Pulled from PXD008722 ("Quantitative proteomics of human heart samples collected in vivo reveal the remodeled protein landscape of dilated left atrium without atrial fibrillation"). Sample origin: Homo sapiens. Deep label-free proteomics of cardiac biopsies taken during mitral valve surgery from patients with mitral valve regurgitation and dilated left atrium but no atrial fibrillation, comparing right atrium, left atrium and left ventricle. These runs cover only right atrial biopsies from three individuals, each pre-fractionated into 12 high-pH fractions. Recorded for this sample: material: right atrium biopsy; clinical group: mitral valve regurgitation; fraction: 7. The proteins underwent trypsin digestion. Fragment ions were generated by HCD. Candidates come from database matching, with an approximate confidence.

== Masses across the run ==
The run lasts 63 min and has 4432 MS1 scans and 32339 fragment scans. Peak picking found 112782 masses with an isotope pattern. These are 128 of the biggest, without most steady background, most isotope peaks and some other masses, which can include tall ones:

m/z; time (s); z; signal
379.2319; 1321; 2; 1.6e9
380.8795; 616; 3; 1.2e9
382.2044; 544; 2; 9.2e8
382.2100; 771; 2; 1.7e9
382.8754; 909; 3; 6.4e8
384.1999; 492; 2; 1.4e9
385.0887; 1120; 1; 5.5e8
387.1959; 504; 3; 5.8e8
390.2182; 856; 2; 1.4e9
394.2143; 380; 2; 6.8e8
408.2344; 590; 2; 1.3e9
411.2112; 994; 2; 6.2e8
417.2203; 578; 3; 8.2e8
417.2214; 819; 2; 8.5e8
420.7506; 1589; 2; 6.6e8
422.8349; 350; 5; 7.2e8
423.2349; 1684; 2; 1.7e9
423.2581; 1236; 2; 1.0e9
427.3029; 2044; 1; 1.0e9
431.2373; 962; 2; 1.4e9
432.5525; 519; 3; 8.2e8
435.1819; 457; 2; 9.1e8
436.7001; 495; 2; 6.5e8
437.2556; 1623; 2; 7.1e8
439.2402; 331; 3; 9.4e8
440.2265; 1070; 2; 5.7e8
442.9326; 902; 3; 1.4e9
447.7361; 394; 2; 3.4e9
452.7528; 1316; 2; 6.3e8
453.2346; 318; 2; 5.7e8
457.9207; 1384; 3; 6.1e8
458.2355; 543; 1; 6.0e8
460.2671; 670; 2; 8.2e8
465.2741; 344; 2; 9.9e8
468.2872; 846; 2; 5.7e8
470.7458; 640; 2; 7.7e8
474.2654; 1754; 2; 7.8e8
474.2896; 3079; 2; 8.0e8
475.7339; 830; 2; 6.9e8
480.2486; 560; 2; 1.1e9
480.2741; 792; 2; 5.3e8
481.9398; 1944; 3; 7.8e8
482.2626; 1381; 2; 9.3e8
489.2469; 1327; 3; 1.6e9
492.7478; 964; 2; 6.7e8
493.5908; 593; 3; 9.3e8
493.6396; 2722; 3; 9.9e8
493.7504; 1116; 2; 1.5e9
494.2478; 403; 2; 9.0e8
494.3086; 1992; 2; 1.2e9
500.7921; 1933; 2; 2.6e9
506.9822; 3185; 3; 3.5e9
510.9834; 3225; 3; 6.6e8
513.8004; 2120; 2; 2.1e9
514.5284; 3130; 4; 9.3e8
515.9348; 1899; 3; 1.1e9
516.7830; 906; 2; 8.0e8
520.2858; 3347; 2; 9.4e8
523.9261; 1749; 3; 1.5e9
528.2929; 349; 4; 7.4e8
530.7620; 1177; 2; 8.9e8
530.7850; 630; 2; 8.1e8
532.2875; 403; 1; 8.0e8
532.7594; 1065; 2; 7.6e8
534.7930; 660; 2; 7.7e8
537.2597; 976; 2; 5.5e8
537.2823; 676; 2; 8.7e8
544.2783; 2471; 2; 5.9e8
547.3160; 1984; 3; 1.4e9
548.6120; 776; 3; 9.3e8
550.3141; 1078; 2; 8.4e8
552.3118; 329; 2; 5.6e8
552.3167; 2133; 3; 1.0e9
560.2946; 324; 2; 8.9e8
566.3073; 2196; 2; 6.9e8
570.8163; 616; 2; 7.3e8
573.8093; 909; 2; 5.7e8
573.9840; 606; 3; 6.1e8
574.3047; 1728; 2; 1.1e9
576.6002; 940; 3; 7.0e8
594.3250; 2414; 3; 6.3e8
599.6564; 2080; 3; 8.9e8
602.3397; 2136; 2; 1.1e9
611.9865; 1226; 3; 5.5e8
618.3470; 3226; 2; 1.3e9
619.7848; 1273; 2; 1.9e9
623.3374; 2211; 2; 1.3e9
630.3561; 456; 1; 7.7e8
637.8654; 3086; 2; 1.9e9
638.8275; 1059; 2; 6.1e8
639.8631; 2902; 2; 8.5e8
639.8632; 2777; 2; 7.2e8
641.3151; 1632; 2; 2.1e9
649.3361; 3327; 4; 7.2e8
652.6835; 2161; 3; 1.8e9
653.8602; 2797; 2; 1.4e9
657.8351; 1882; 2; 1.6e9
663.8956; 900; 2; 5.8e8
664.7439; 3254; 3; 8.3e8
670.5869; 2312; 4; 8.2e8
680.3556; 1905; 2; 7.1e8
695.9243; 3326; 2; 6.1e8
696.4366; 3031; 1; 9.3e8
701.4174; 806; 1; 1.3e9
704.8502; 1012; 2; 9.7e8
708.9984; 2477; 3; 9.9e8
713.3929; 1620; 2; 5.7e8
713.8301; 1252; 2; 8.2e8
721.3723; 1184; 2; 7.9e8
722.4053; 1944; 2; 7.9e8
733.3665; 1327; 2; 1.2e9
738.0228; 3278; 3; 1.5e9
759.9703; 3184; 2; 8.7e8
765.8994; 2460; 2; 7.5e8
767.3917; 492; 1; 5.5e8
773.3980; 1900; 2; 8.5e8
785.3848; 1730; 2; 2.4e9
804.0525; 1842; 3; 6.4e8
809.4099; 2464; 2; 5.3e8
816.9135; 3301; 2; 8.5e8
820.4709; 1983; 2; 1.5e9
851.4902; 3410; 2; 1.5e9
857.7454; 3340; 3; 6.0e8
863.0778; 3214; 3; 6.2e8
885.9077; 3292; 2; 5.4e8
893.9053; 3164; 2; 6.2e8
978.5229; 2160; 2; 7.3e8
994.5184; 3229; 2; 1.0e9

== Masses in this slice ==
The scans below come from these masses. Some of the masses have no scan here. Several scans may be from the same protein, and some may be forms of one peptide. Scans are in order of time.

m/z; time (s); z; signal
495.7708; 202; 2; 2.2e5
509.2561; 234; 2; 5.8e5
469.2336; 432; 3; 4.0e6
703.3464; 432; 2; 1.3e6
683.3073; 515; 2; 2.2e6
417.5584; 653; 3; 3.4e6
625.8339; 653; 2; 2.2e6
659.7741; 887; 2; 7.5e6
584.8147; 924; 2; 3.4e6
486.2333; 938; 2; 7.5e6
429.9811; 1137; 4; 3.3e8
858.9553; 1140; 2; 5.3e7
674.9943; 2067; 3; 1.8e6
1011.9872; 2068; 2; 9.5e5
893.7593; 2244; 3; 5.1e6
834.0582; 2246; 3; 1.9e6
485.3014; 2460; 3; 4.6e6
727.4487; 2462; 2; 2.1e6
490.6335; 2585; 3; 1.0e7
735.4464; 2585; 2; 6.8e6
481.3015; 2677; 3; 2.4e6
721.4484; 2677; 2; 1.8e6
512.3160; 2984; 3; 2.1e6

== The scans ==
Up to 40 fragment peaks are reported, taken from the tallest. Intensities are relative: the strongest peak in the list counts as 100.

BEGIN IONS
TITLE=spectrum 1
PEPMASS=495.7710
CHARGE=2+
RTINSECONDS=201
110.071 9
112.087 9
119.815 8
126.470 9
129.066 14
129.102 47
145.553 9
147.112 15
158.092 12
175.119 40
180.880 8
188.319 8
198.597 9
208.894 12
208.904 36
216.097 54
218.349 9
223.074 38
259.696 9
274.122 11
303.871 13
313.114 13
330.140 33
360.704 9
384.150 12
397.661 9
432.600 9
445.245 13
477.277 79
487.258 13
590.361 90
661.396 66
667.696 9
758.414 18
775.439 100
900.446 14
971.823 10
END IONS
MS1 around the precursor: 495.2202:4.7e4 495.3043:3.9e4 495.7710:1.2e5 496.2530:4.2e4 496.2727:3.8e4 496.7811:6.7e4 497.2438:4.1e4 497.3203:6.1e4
Putative IDs:
1) TNNAISSKR: 0.99
Peak identities: 775.44 = y7, 590.36 = y5, 477.28 = y4, 661.40 = y6, 216.10 = b2, 175.12 = y1, 330.14 = b3, 758.41 = y7-NH3, 445.25 = y8 2+, 487.26 = precursor-NH3 2+, 313.11 = b3-NH3, 384.15 = b4-NH3, 158.09 = y1-NH3, 112.09 = R-NH3 immonium

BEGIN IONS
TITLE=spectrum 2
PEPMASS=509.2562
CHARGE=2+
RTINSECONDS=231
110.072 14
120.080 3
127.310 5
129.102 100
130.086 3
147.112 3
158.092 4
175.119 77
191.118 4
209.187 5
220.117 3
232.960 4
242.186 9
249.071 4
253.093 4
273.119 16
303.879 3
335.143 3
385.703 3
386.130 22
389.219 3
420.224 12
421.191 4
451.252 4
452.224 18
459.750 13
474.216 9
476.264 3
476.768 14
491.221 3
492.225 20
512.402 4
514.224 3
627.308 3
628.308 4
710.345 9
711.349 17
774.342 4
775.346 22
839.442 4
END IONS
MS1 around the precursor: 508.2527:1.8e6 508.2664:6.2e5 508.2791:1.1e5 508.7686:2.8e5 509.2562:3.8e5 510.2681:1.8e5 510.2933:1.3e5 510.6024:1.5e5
Putative IDs: not identified
Several fragments fit a peptide of similar m/z: IKM[+15.9949]LKHDD, 2+, precursor 508.27. Ions: 242.19 = b2, 249.07 = y2, 386.13 = y3, 389.22 = b3, 514.22 = y4, 627.31 = y5, 774.34 = y6

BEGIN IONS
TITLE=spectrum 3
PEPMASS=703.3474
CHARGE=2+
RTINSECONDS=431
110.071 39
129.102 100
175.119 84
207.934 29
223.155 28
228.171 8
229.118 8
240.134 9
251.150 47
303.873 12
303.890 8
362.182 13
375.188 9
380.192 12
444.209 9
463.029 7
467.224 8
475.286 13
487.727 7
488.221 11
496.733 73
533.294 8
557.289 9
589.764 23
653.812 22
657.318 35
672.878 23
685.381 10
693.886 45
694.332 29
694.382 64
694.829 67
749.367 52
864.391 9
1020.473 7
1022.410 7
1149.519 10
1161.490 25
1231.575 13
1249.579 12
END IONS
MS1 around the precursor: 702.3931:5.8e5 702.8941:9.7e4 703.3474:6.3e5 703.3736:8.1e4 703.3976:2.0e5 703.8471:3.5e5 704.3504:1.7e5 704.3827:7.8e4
Putative IDs:
1) VKADQDSEAMRR: 0.99
Peak identities: 175.12 = y1, 496.73 = y8 2+, 694.83 = precursor-NH3 2+, 749.37 = y6, 657.32 = b6, 694.33 = precursor-H2O 2+, 1161.49 = y10-NH3, 589.76 = y10 2+, 653.81 = y11 2+, 1231.58 = b11, 488.22 = y8-NH3 2+, 375.19 = y6 2+, 864.39 = y7, 533.29 = y4, 228.17 = b2, 487.73 = y8-H2O 2+

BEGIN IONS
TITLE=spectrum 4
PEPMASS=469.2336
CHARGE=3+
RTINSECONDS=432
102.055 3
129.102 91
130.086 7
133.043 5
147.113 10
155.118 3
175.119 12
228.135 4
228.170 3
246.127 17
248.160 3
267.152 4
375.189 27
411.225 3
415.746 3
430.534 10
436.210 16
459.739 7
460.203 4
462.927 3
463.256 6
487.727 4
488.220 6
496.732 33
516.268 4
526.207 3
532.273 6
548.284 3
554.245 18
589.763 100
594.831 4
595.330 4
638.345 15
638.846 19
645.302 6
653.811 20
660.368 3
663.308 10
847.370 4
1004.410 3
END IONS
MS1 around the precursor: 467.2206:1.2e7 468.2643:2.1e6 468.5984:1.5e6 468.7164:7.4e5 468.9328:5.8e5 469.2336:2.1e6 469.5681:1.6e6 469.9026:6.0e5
Same neutral mass as scan 3, in a different charge state and at about the same time. Recurring here: that scan's b2, y1, y6 2+, y8 2+, y10 2+ and y11 2+.
Putative IDs:
1) VKADQDSEAMRR: 0.99
Peak identities: 589.76 = y10 2+, 496.73 = y8 2+, 375.19 = y6 2+, 653.81 = y11 2+, 554.25 = y9 2+, 436.21 = y11 3+, 175.12 = y1, 488.22 = y8-NH3 2+, 487.73 = y8-H2O 2+, 267.15 = y4 2+, 516.27 = y4-NH3, 847.37 = y7-NH3, 228.17 = b2, 102.06 = E immonium

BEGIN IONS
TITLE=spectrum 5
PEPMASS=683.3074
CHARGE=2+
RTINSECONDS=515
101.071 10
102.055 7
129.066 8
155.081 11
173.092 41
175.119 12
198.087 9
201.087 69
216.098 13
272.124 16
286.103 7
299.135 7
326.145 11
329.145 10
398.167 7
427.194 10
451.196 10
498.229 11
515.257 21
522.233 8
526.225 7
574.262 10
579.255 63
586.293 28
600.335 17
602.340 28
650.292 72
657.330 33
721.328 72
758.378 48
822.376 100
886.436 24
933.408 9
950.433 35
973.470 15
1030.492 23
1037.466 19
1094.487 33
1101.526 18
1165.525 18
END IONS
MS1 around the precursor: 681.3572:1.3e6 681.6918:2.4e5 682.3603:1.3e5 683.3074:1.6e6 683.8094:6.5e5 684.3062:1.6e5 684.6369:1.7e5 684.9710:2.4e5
Putative IDs:
1) AEAGSQTAAGAM[+15.9949]ER: 0.99
Peak identities: 822.38 = y8, 650.29 = y6, 721.33 = y7, 201.09 = b2, 579.26 = y5, 758.38 = y8-CH4SO, 173.09 = a2, 950.43 = y9, 1094.49 = y11, 657.33 = y7-CH4SO, 586.29 = y6-CH4SO, 886.44 = y9-CH4SO, 1030.49 = y11-CH4SO, 515.26 = y5-CH4SO, 1037.47 = y10, 1101.53 = y12-CH4SO, 1165.53 = y12, 272.12 = b3, 973.47 = y10-CH4SO, 216.10 = internal SQ, 175.12 = y1, 574.26 = y12-H2O 2+, 451.20 = y3, 101.07 = Q immonium, 329.15 = b4, 933.41 = y9-NH3, 198.09 = internal SQ-H2O, 522.23 = y4, 129.07 = internal AG, 526.23 = b6-H2O, 102.06 = E immonium, 398.17 = b5-H2O

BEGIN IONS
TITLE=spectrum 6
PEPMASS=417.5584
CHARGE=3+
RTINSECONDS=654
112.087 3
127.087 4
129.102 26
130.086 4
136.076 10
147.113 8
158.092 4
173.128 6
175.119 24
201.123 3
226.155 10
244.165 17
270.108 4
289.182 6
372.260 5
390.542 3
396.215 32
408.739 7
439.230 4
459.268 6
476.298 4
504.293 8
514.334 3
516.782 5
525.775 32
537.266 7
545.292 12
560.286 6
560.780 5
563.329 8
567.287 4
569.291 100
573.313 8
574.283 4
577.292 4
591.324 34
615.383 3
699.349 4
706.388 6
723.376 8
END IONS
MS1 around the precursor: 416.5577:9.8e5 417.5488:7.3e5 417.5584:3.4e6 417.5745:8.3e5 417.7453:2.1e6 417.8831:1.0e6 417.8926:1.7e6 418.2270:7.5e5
Putative IDs:
1) LSGNRGVQYTR: 0.99
Peak identities: 569.29 = y10 2+, 525.78 = y9 2+, 175.12 = y1, 136.08 = Y immonium, 723.38 = y6, 173.13 = a2, 560.29 = y10-H2O 2+, 560.78 = y10-NH3 2+, 567.29 = y4, 158.09 = y1-NH3, 439.23 = y3, 201.12 = b2, 112.09 = R-NH3 immonium

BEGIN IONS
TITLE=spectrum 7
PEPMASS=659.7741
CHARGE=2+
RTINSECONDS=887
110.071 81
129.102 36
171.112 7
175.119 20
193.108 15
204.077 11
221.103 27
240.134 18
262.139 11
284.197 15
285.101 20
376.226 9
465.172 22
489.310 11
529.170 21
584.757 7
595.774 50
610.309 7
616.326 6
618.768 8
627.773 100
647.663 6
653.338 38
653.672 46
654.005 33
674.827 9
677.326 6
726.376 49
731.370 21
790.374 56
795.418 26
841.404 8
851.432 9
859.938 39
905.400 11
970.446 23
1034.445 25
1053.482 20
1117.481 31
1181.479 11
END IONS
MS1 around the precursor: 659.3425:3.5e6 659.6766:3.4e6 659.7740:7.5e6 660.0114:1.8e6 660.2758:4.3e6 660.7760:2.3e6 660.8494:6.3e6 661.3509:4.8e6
Putative IDs:
1) HM[+15.9949]EDPLEM[+15.9949]ER: 0.99
Peak identities: 627.77 = precursor-CH4SO 2+, 110.07 = H immonium, 790.37 = y6, 726.38 = y6-CH4SO, 1117.48 = y9-CH4SO, 221.10 = b2-CH4SO, 1034.45 = y8, 970.45 = y8-CH4SO, 465.17 = b4-CH4SO, 529.17 = b4, 175.12 = y1, 285.10 = b2, 905.40 = y7, 1181.48 = y9, 841.40 = y7-CH4SO

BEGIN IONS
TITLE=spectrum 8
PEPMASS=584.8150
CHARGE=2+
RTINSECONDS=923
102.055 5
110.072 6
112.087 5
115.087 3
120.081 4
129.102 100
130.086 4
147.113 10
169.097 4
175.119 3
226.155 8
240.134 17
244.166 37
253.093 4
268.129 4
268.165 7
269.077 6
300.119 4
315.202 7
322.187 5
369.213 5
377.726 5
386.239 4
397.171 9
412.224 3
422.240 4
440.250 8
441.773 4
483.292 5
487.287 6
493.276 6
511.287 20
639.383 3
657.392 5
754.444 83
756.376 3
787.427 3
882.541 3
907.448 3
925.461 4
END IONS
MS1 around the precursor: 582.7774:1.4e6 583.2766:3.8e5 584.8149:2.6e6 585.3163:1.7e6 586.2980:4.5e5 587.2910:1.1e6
Putative IDs:
1) [+27.9949]-EEKPAVTAAPK: 0.80
Peak identities: 129.10 = y1-H2O, 754.44 = y8, 244.17 = y2, 511.29 = internal PAVTAA, 240.13 = internal AAP, 147.11 = y1, 397.17 = b3-H2O, 440.25 = internal PAVTA, 226.16 = y2-H2O, 315.20 = y3, 268.17 = internal PAV, 269.08 = b2-H2O, 487.29 = y5, 377.73 = y8 2+, 657.39 = y7, 102.06 = E immonium, 369.21 = y4-NH3, 386.24 = y4, 925.46 = b9, 441.77 = y9 2+, 169.10 = internal PA, 130.09 = y1-NH3, 907.45 = b9-H2O, 882.54 = y9, 639.38 = y7-H2O

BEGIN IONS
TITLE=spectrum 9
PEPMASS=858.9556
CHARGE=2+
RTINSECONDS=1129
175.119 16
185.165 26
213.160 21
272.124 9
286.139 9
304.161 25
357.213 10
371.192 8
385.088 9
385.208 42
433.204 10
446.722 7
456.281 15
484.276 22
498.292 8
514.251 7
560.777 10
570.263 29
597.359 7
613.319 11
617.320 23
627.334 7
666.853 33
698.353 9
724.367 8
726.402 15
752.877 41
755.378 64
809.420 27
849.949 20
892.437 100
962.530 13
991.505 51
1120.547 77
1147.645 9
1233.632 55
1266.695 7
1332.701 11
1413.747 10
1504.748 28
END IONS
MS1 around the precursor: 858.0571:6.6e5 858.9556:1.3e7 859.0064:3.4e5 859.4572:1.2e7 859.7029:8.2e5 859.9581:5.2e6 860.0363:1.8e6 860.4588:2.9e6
Putative IDs:
1) VLGDVIEVHGKHEER: 0.99
Peak identities: 892.44 = y7, 1120.55 = y9, 755.38 = y6, 1233.63 = y10, 991.51 = y8, 385.21 = b4, 752.88 = y13 2+, 666.85 = y11 2+, 570.26 = y4, 1504.75 = y13, 809.42 = y14 2+, 185.17 = a2, 304.16 = y2, 617.32 = y10 2+, 484.28 = b5, 213.16 = b2, 849.95 = precursor-H2O 2+, 175.12 = y1, 456.28 = a5, 726.40 = b7, 962.53 = b9, 1332.70 = y11, 560.78 = y9 2+, 1413.75 = b13, 357.21 = a4, 433.20 = y3, 698.35 = y5, 1147.65 = b11, 272.12 = internal GDV, 286.14 = internal LGD, 724.37 = y12 2+, 446.72 = y7 2+, 597.36 = b6, 1266.70 = b12-H2O

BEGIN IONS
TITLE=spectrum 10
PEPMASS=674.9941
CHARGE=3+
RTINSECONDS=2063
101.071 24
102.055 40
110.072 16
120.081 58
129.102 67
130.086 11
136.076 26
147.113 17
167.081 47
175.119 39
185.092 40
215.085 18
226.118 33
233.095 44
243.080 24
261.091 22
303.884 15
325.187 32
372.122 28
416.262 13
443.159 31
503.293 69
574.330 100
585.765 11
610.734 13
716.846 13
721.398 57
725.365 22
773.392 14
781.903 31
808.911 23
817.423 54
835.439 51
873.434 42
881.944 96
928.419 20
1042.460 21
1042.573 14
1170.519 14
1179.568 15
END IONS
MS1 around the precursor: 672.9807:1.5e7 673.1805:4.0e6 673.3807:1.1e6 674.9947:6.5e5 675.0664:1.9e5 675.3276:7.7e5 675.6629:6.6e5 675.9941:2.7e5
Putative IDs:
1) EMEAIRTDNQNFASQLR: 0.99
Peak identities: 574.33 = y5, 881.94 = y15 2+, 503.29 = y4, 120.08 = F immonium, 721.40 = y6, 817.42 = y14 2+, 835.44 = y7, 233.10 = a2, 873.43 = y15-NH3 2+, 102.06 = a1, 175.12 = y1, 781.90 = y13 2+, 443.16 = b4-H2O, 372.12 = b3-H2O, 243.08 = b2-H2O, 101.07 = Q immonium, 808.91 = y14-NH3 2+, 725.37 = y12 2+, 261.09 = b2, 1042.46 = b9-H2O, 928.42 = b8-H2O, 1170.52 = b10-H2O, 773.39 = y13-NH3 2+, 416.26 = y3, 716.85 = y12-NH3 2+, 585.77 = b10-H2O 2+

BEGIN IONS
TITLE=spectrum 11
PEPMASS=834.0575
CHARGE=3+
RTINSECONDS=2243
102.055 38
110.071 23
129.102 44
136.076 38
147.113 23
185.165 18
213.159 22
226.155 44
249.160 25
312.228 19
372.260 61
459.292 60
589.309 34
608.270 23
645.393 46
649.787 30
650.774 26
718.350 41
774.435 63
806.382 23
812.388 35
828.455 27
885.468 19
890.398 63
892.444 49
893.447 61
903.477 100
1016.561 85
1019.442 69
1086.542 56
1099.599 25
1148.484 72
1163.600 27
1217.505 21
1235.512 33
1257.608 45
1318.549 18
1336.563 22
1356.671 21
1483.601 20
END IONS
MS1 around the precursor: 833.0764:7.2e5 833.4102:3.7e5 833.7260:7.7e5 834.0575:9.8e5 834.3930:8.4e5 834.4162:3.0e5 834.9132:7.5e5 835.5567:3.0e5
Putative IDs:
1) DRFGLEGDEESTM[+15.9949]LEESVSPKK as its M+1 isotope: 0.99
Peak identities: 903.48 = y8, 1016.56 = y9, 1148.48 = b10, 1019.44 = b9, 774.44 = y7, 890.40 = b8, 372.26 = y3, 459.29 = y4, 645.39 = y6, 129.10 = y1-H2O, 226.16 = internal PK, 718.35 = b6, 102.06 = E immonium, 812.39 = precursor-CH4SO 3+, 589.31 = b5, 1235.51 = b11, 1163.60 = y10, 1099.60 = y10-CH4SO, 147.11 = y1, 1336.56 = b12, 1217.51 = b11-H2O, 1483.60 = b13, 885.47 = y8-H2O, 1318.55 = b12-H2O

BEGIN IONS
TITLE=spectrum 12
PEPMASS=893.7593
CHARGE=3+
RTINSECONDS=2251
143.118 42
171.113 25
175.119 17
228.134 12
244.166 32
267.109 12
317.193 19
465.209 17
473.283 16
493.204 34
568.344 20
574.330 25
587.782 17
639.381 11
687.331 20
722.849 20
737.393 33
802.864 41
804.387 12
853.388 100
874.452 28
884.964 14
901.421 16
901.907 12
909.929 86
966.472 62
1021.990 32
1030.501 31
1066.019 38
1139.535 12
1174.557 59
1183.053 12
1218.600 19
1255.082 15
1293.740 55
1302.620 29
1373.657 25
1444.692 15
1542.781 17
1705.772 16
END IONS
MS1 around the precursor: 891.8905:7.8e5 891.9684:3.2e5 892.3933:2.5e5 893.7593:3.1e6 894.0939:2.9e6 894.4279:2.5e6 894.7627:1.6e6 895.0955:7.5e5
Putative IDs:
1) AVGSSM[+15.9949]AQLLTC[+57.0215]AAQGNEHYTGVAAR: 0.99
Peak identities: 853.39 = y16 2+, 909.93 = y17 2+, 966.47 = y18 2+, 1174.56 = y11, 143.12 = a2, 802.86 = y15 2+, 1066.02 = y20 2+, 737.39 = y7, 1021.99 = y19-NH3 2+, 1030.50 = y19 2+, 1302.62 = y12, 874.45 = y8, 574.33 = y6, 1373.66 = y13, 171.11 = b2, 687.33 = y13 2+, 722.85 = y14 2+, 317.19 = y3, 175.12 = y1, 587.78 = y11 2+, 473.28 = y5, 901.42 = y17-NH3 2+, 1705.77 = y16, 1255.08 = y24 2+, 1444.69 = y14, 1183.05 = y22 2+, 228.13 = b3, 1139.54 = y21 2+, 267.11 = internal EH

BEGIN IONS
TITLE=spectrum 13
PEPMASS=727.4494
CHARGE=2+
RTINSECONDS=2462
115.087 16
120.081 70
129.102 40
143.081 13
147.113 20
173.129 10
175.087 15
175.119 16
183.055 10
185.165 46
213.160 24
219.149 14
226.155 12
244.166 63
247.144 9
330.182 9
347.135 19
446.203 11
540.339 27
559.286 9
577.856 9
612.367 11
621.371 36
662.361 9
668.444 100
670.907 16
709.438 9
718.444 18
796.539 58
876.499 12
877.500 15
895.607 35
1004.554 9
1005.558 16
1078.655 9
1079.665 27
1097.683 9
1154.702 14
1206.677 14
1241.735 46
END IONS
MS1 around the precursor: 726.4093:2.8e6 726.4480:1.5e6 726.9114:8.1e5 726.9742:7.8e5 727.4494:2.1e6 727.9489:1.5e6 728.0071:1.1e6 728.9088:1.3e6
Putative IDs:
1) LVSGW[+15.9949]VKPIIIGR: 0.90
Peak identities: 668.44 = y6, 796.54 = y7, 185.17 = a2, 1241.74 = y11, 621.37 = y11 2+, 895.61 = y8, 213.16 = b2, 347.14 = internal SGW[+15.9949], 718.44 = precursor-H2O 2+, 175.12 = y1, 670.91 = y12 2+, 1154.70 = y10, 226.16 = internal KP, 612.37 = y11-H2O 2+, 446.20 = internal VSGW[+15.9949], 559.29 = b5, 577.86 = y10 2+, 1097.68 = y9

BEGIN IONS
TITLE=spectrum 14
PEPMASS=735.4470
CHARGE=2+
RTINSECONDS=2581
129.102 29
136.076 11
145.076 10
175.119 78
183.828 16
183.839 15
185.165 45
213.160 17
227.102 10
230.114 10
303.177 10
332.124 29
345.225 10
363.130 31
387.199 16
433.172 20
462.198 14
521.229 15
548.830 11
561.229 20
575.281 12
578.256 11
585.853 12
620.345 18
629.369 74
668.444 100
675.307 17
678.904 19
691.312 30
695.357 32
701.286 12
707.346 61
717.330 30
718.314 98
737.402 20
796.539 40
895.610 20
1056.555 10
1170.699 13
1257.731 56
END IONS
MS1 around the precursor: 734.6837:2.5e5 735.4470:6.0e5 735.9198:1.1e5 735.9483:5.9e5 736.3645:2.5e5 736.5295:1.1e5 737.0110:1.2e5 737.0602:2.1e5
Against scan 13, the neutral mass is about 16.00 Da heavier. Recurring here: that scan's b2, y1, y6, y7 and y8. Moved by the same mass, divided by the ion's charge: that scan's b5 to 575.28, y10 to 1170.70, y10 2+ to 585.85, y11 to 1257.73, y11 2+ to 629.37.
Putative IDs:
1) LVSGW[+31.9898]VKPIIIGR: 0.90
Peak identities: 668.44 = y6, 175.12 = y1, 629.37 = y11 2+, 1257.73 = y11, 185.17 = a2, 796.54 = y7, 363.13 = internal SGW[+31.9898], 895.61 = y8, 678.90 = y12 2+, 213.16 = b2, 462.20 = internal VSGW[+31.9898], 1170.70 = y10, 585.85 = y10 2+, 575.28 = b5, 548.83 = y9-NH3 2+, 345.23 = y3

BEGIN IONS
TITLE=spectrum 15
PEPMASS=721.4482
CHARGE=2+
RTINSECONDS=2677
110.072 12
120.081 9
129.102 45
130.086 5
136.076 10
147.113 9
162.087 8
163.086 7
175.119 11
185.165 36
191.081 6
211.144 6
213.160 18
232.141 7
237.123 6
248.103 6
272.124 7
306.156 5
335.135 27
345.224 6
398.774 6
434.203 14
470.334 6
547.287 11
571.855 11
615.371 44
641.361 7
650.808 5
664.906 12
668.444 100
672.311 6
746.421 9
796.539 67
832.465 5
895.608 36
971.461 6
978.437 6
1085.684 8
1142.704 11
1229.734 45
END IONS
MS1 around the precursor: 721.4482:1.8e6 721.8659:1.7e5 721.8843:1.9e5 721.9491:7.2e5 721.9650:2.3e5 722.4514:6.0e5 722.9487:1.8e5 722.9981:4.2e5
Relative to scan 13, the neutral mass is about 12.00 Da lighter. Recurring here: scan 13's b2, y1, y6, y7 and y8. Shifted by that mass, divided by the ion's charge: that scan's b5 to 547.29, y9 to 1085.68, y10 to 1142.70, y10 2+ to 571.86, y11 to 1229.73.
Putative IDs:
1) LVSGW[+3.9949]VKPIIIGR: 0.90
Peak identities: 668.44 = y6, 796.54 = y7, 1229.73 = y11, 615.37 = y11 2+, 185.17 = a2, 895.61 = y8, 335.14 = internal SGW[+3.9949], 213.16 = b2, 434.20 = internal VSGW[+3.9949], 664.91 = y12 2+, 547.29 = b5, 175.12 = y1, 1142.70 = y10, 571.86 = y10 2+, 1085.68 = y9, 232.14 = y2, 345.22 = y3, 211.14 = internal PI, 248.10 = internal GW[+3.9949], 398.77 = y7 2+

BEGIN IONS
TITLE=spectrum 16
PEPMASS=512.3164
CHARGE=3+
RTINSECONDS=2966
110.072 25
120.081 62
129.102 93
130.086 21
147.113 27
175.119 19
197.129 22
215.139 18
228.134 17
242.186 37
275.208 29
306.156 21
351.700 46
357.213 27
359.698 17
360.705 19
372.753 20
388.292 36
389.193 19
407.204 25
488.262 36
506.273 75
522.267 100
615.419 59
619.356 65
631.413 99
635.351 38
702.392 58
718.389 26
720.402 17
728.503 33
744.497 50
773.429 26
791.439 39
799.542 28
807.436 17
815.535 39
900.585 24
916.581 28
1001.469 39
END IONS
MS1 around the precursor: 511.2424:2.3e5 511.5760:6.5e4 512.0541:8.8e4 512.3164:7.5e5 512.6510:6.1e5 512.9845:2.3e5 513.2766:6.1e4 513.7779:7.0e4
Putative IDs:
1) [+27.9949]-HGTVVLTALGGILKK: 0.50
2) HGT[+27.9949]VVLTALGGILKK: 0.05
Positional isomers that this scan does not fully resolve.
Peak identities (best match): 522.27 = b5, 129.10 = y1-H2O, 615.42 = y6, 635.35 = b6, 388.29 = y3, 728.50 = y7, 275.21 = y2, 799.54 = y8, 147.11 = y1, 357.21 = internal GTVV, 718.39 = b7-H2O, 110.07 = H immonium, 900.59 = y9, 130.09 = y1-NH3, 359.70 = b7-H2O 2+, 807.44 = b8, 228.13 = internal LGG

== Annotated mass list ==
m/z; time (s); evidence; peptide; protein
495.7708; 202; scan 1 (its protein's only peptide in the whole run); TNNAISSKR; NEK1 (rests on one peptide)
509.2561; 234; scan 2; unknown; -
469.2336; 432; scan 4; VKADQDSEAMRR; TLN2
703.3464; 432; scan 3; VKADQDSEAMRR; TLN2
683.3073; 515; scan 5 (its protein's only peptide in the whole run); AEAGSQTAAGAM[+15.9949]ER; PDE12 (rests on one peptide)
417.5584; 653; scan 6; LSGNRGVQYTR; HUWE1
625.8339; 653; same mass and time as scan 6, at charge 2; LSGNRGVQYTR; HUWE1
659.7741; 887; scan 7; HM[+15.9949]EDPLEM[+15.9949]ER; CYGB
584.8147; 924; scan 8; [+27.9949]-EEKPAVTAAPK (uncertain); CRYAB, if the peptide is right
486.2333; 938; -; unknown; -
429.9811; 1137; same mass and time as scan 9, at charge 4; VLGDVIEVHGKHEER; CRYAB
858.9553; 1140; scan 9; VLGDVIEVHGKHEER; CRYAB
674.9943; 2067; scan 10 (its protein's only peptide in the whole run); EMEAIRTDNQNFASQLR; DMPK (rests on one peptide)
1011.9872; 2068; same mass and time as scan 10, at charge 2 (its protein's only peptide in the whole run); EMEAIRTDNQNFASQLR; DMPK (rests on one peptide)
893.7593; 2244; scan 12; AVGSSM[+15.9949]AQLLTC[+57.0215]AAQGNEHYTGVAAR; TLN2
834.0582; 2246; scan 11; DRFGLEGDEESTM[+15.9949]LEESVSPKK as its M+1 isotope; TLN2
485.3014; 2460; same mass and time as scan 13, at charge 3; LVSGW[+15.9949]VKPIIIGR; IDH1
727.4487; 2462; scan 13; LVSGW[+15.9949]VKPIIIGR; IDH1
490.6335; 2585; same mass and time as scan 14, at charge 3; LVSGW[+31.9898]VKPIIIGR; IDH1
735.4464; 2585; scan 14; LVSGW[+31.9898]VKPIIIGR; IDH1
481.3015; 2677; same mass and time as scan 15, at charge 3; LVSGW[+3.9949]VKPIIIGR; IDH1
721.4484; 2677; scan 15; LVSGW[+3.9949]VKPIIIGR; IDH1
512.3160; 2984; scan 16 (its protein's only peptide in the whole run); [+27.9949]-HGTVVLTALGGILKK (only a guess); MB of Equus caballus, a contaminant, if the peptide is right (rests on one peptide)

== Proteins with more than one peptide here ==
- Scans 3, 4, 11 and 12: 3 peptides of Talin-2 (TLN2, Q9Y4G6). These scans cover residues 410-431, 1099-1124 and 2445-2456 of its 2542 residues.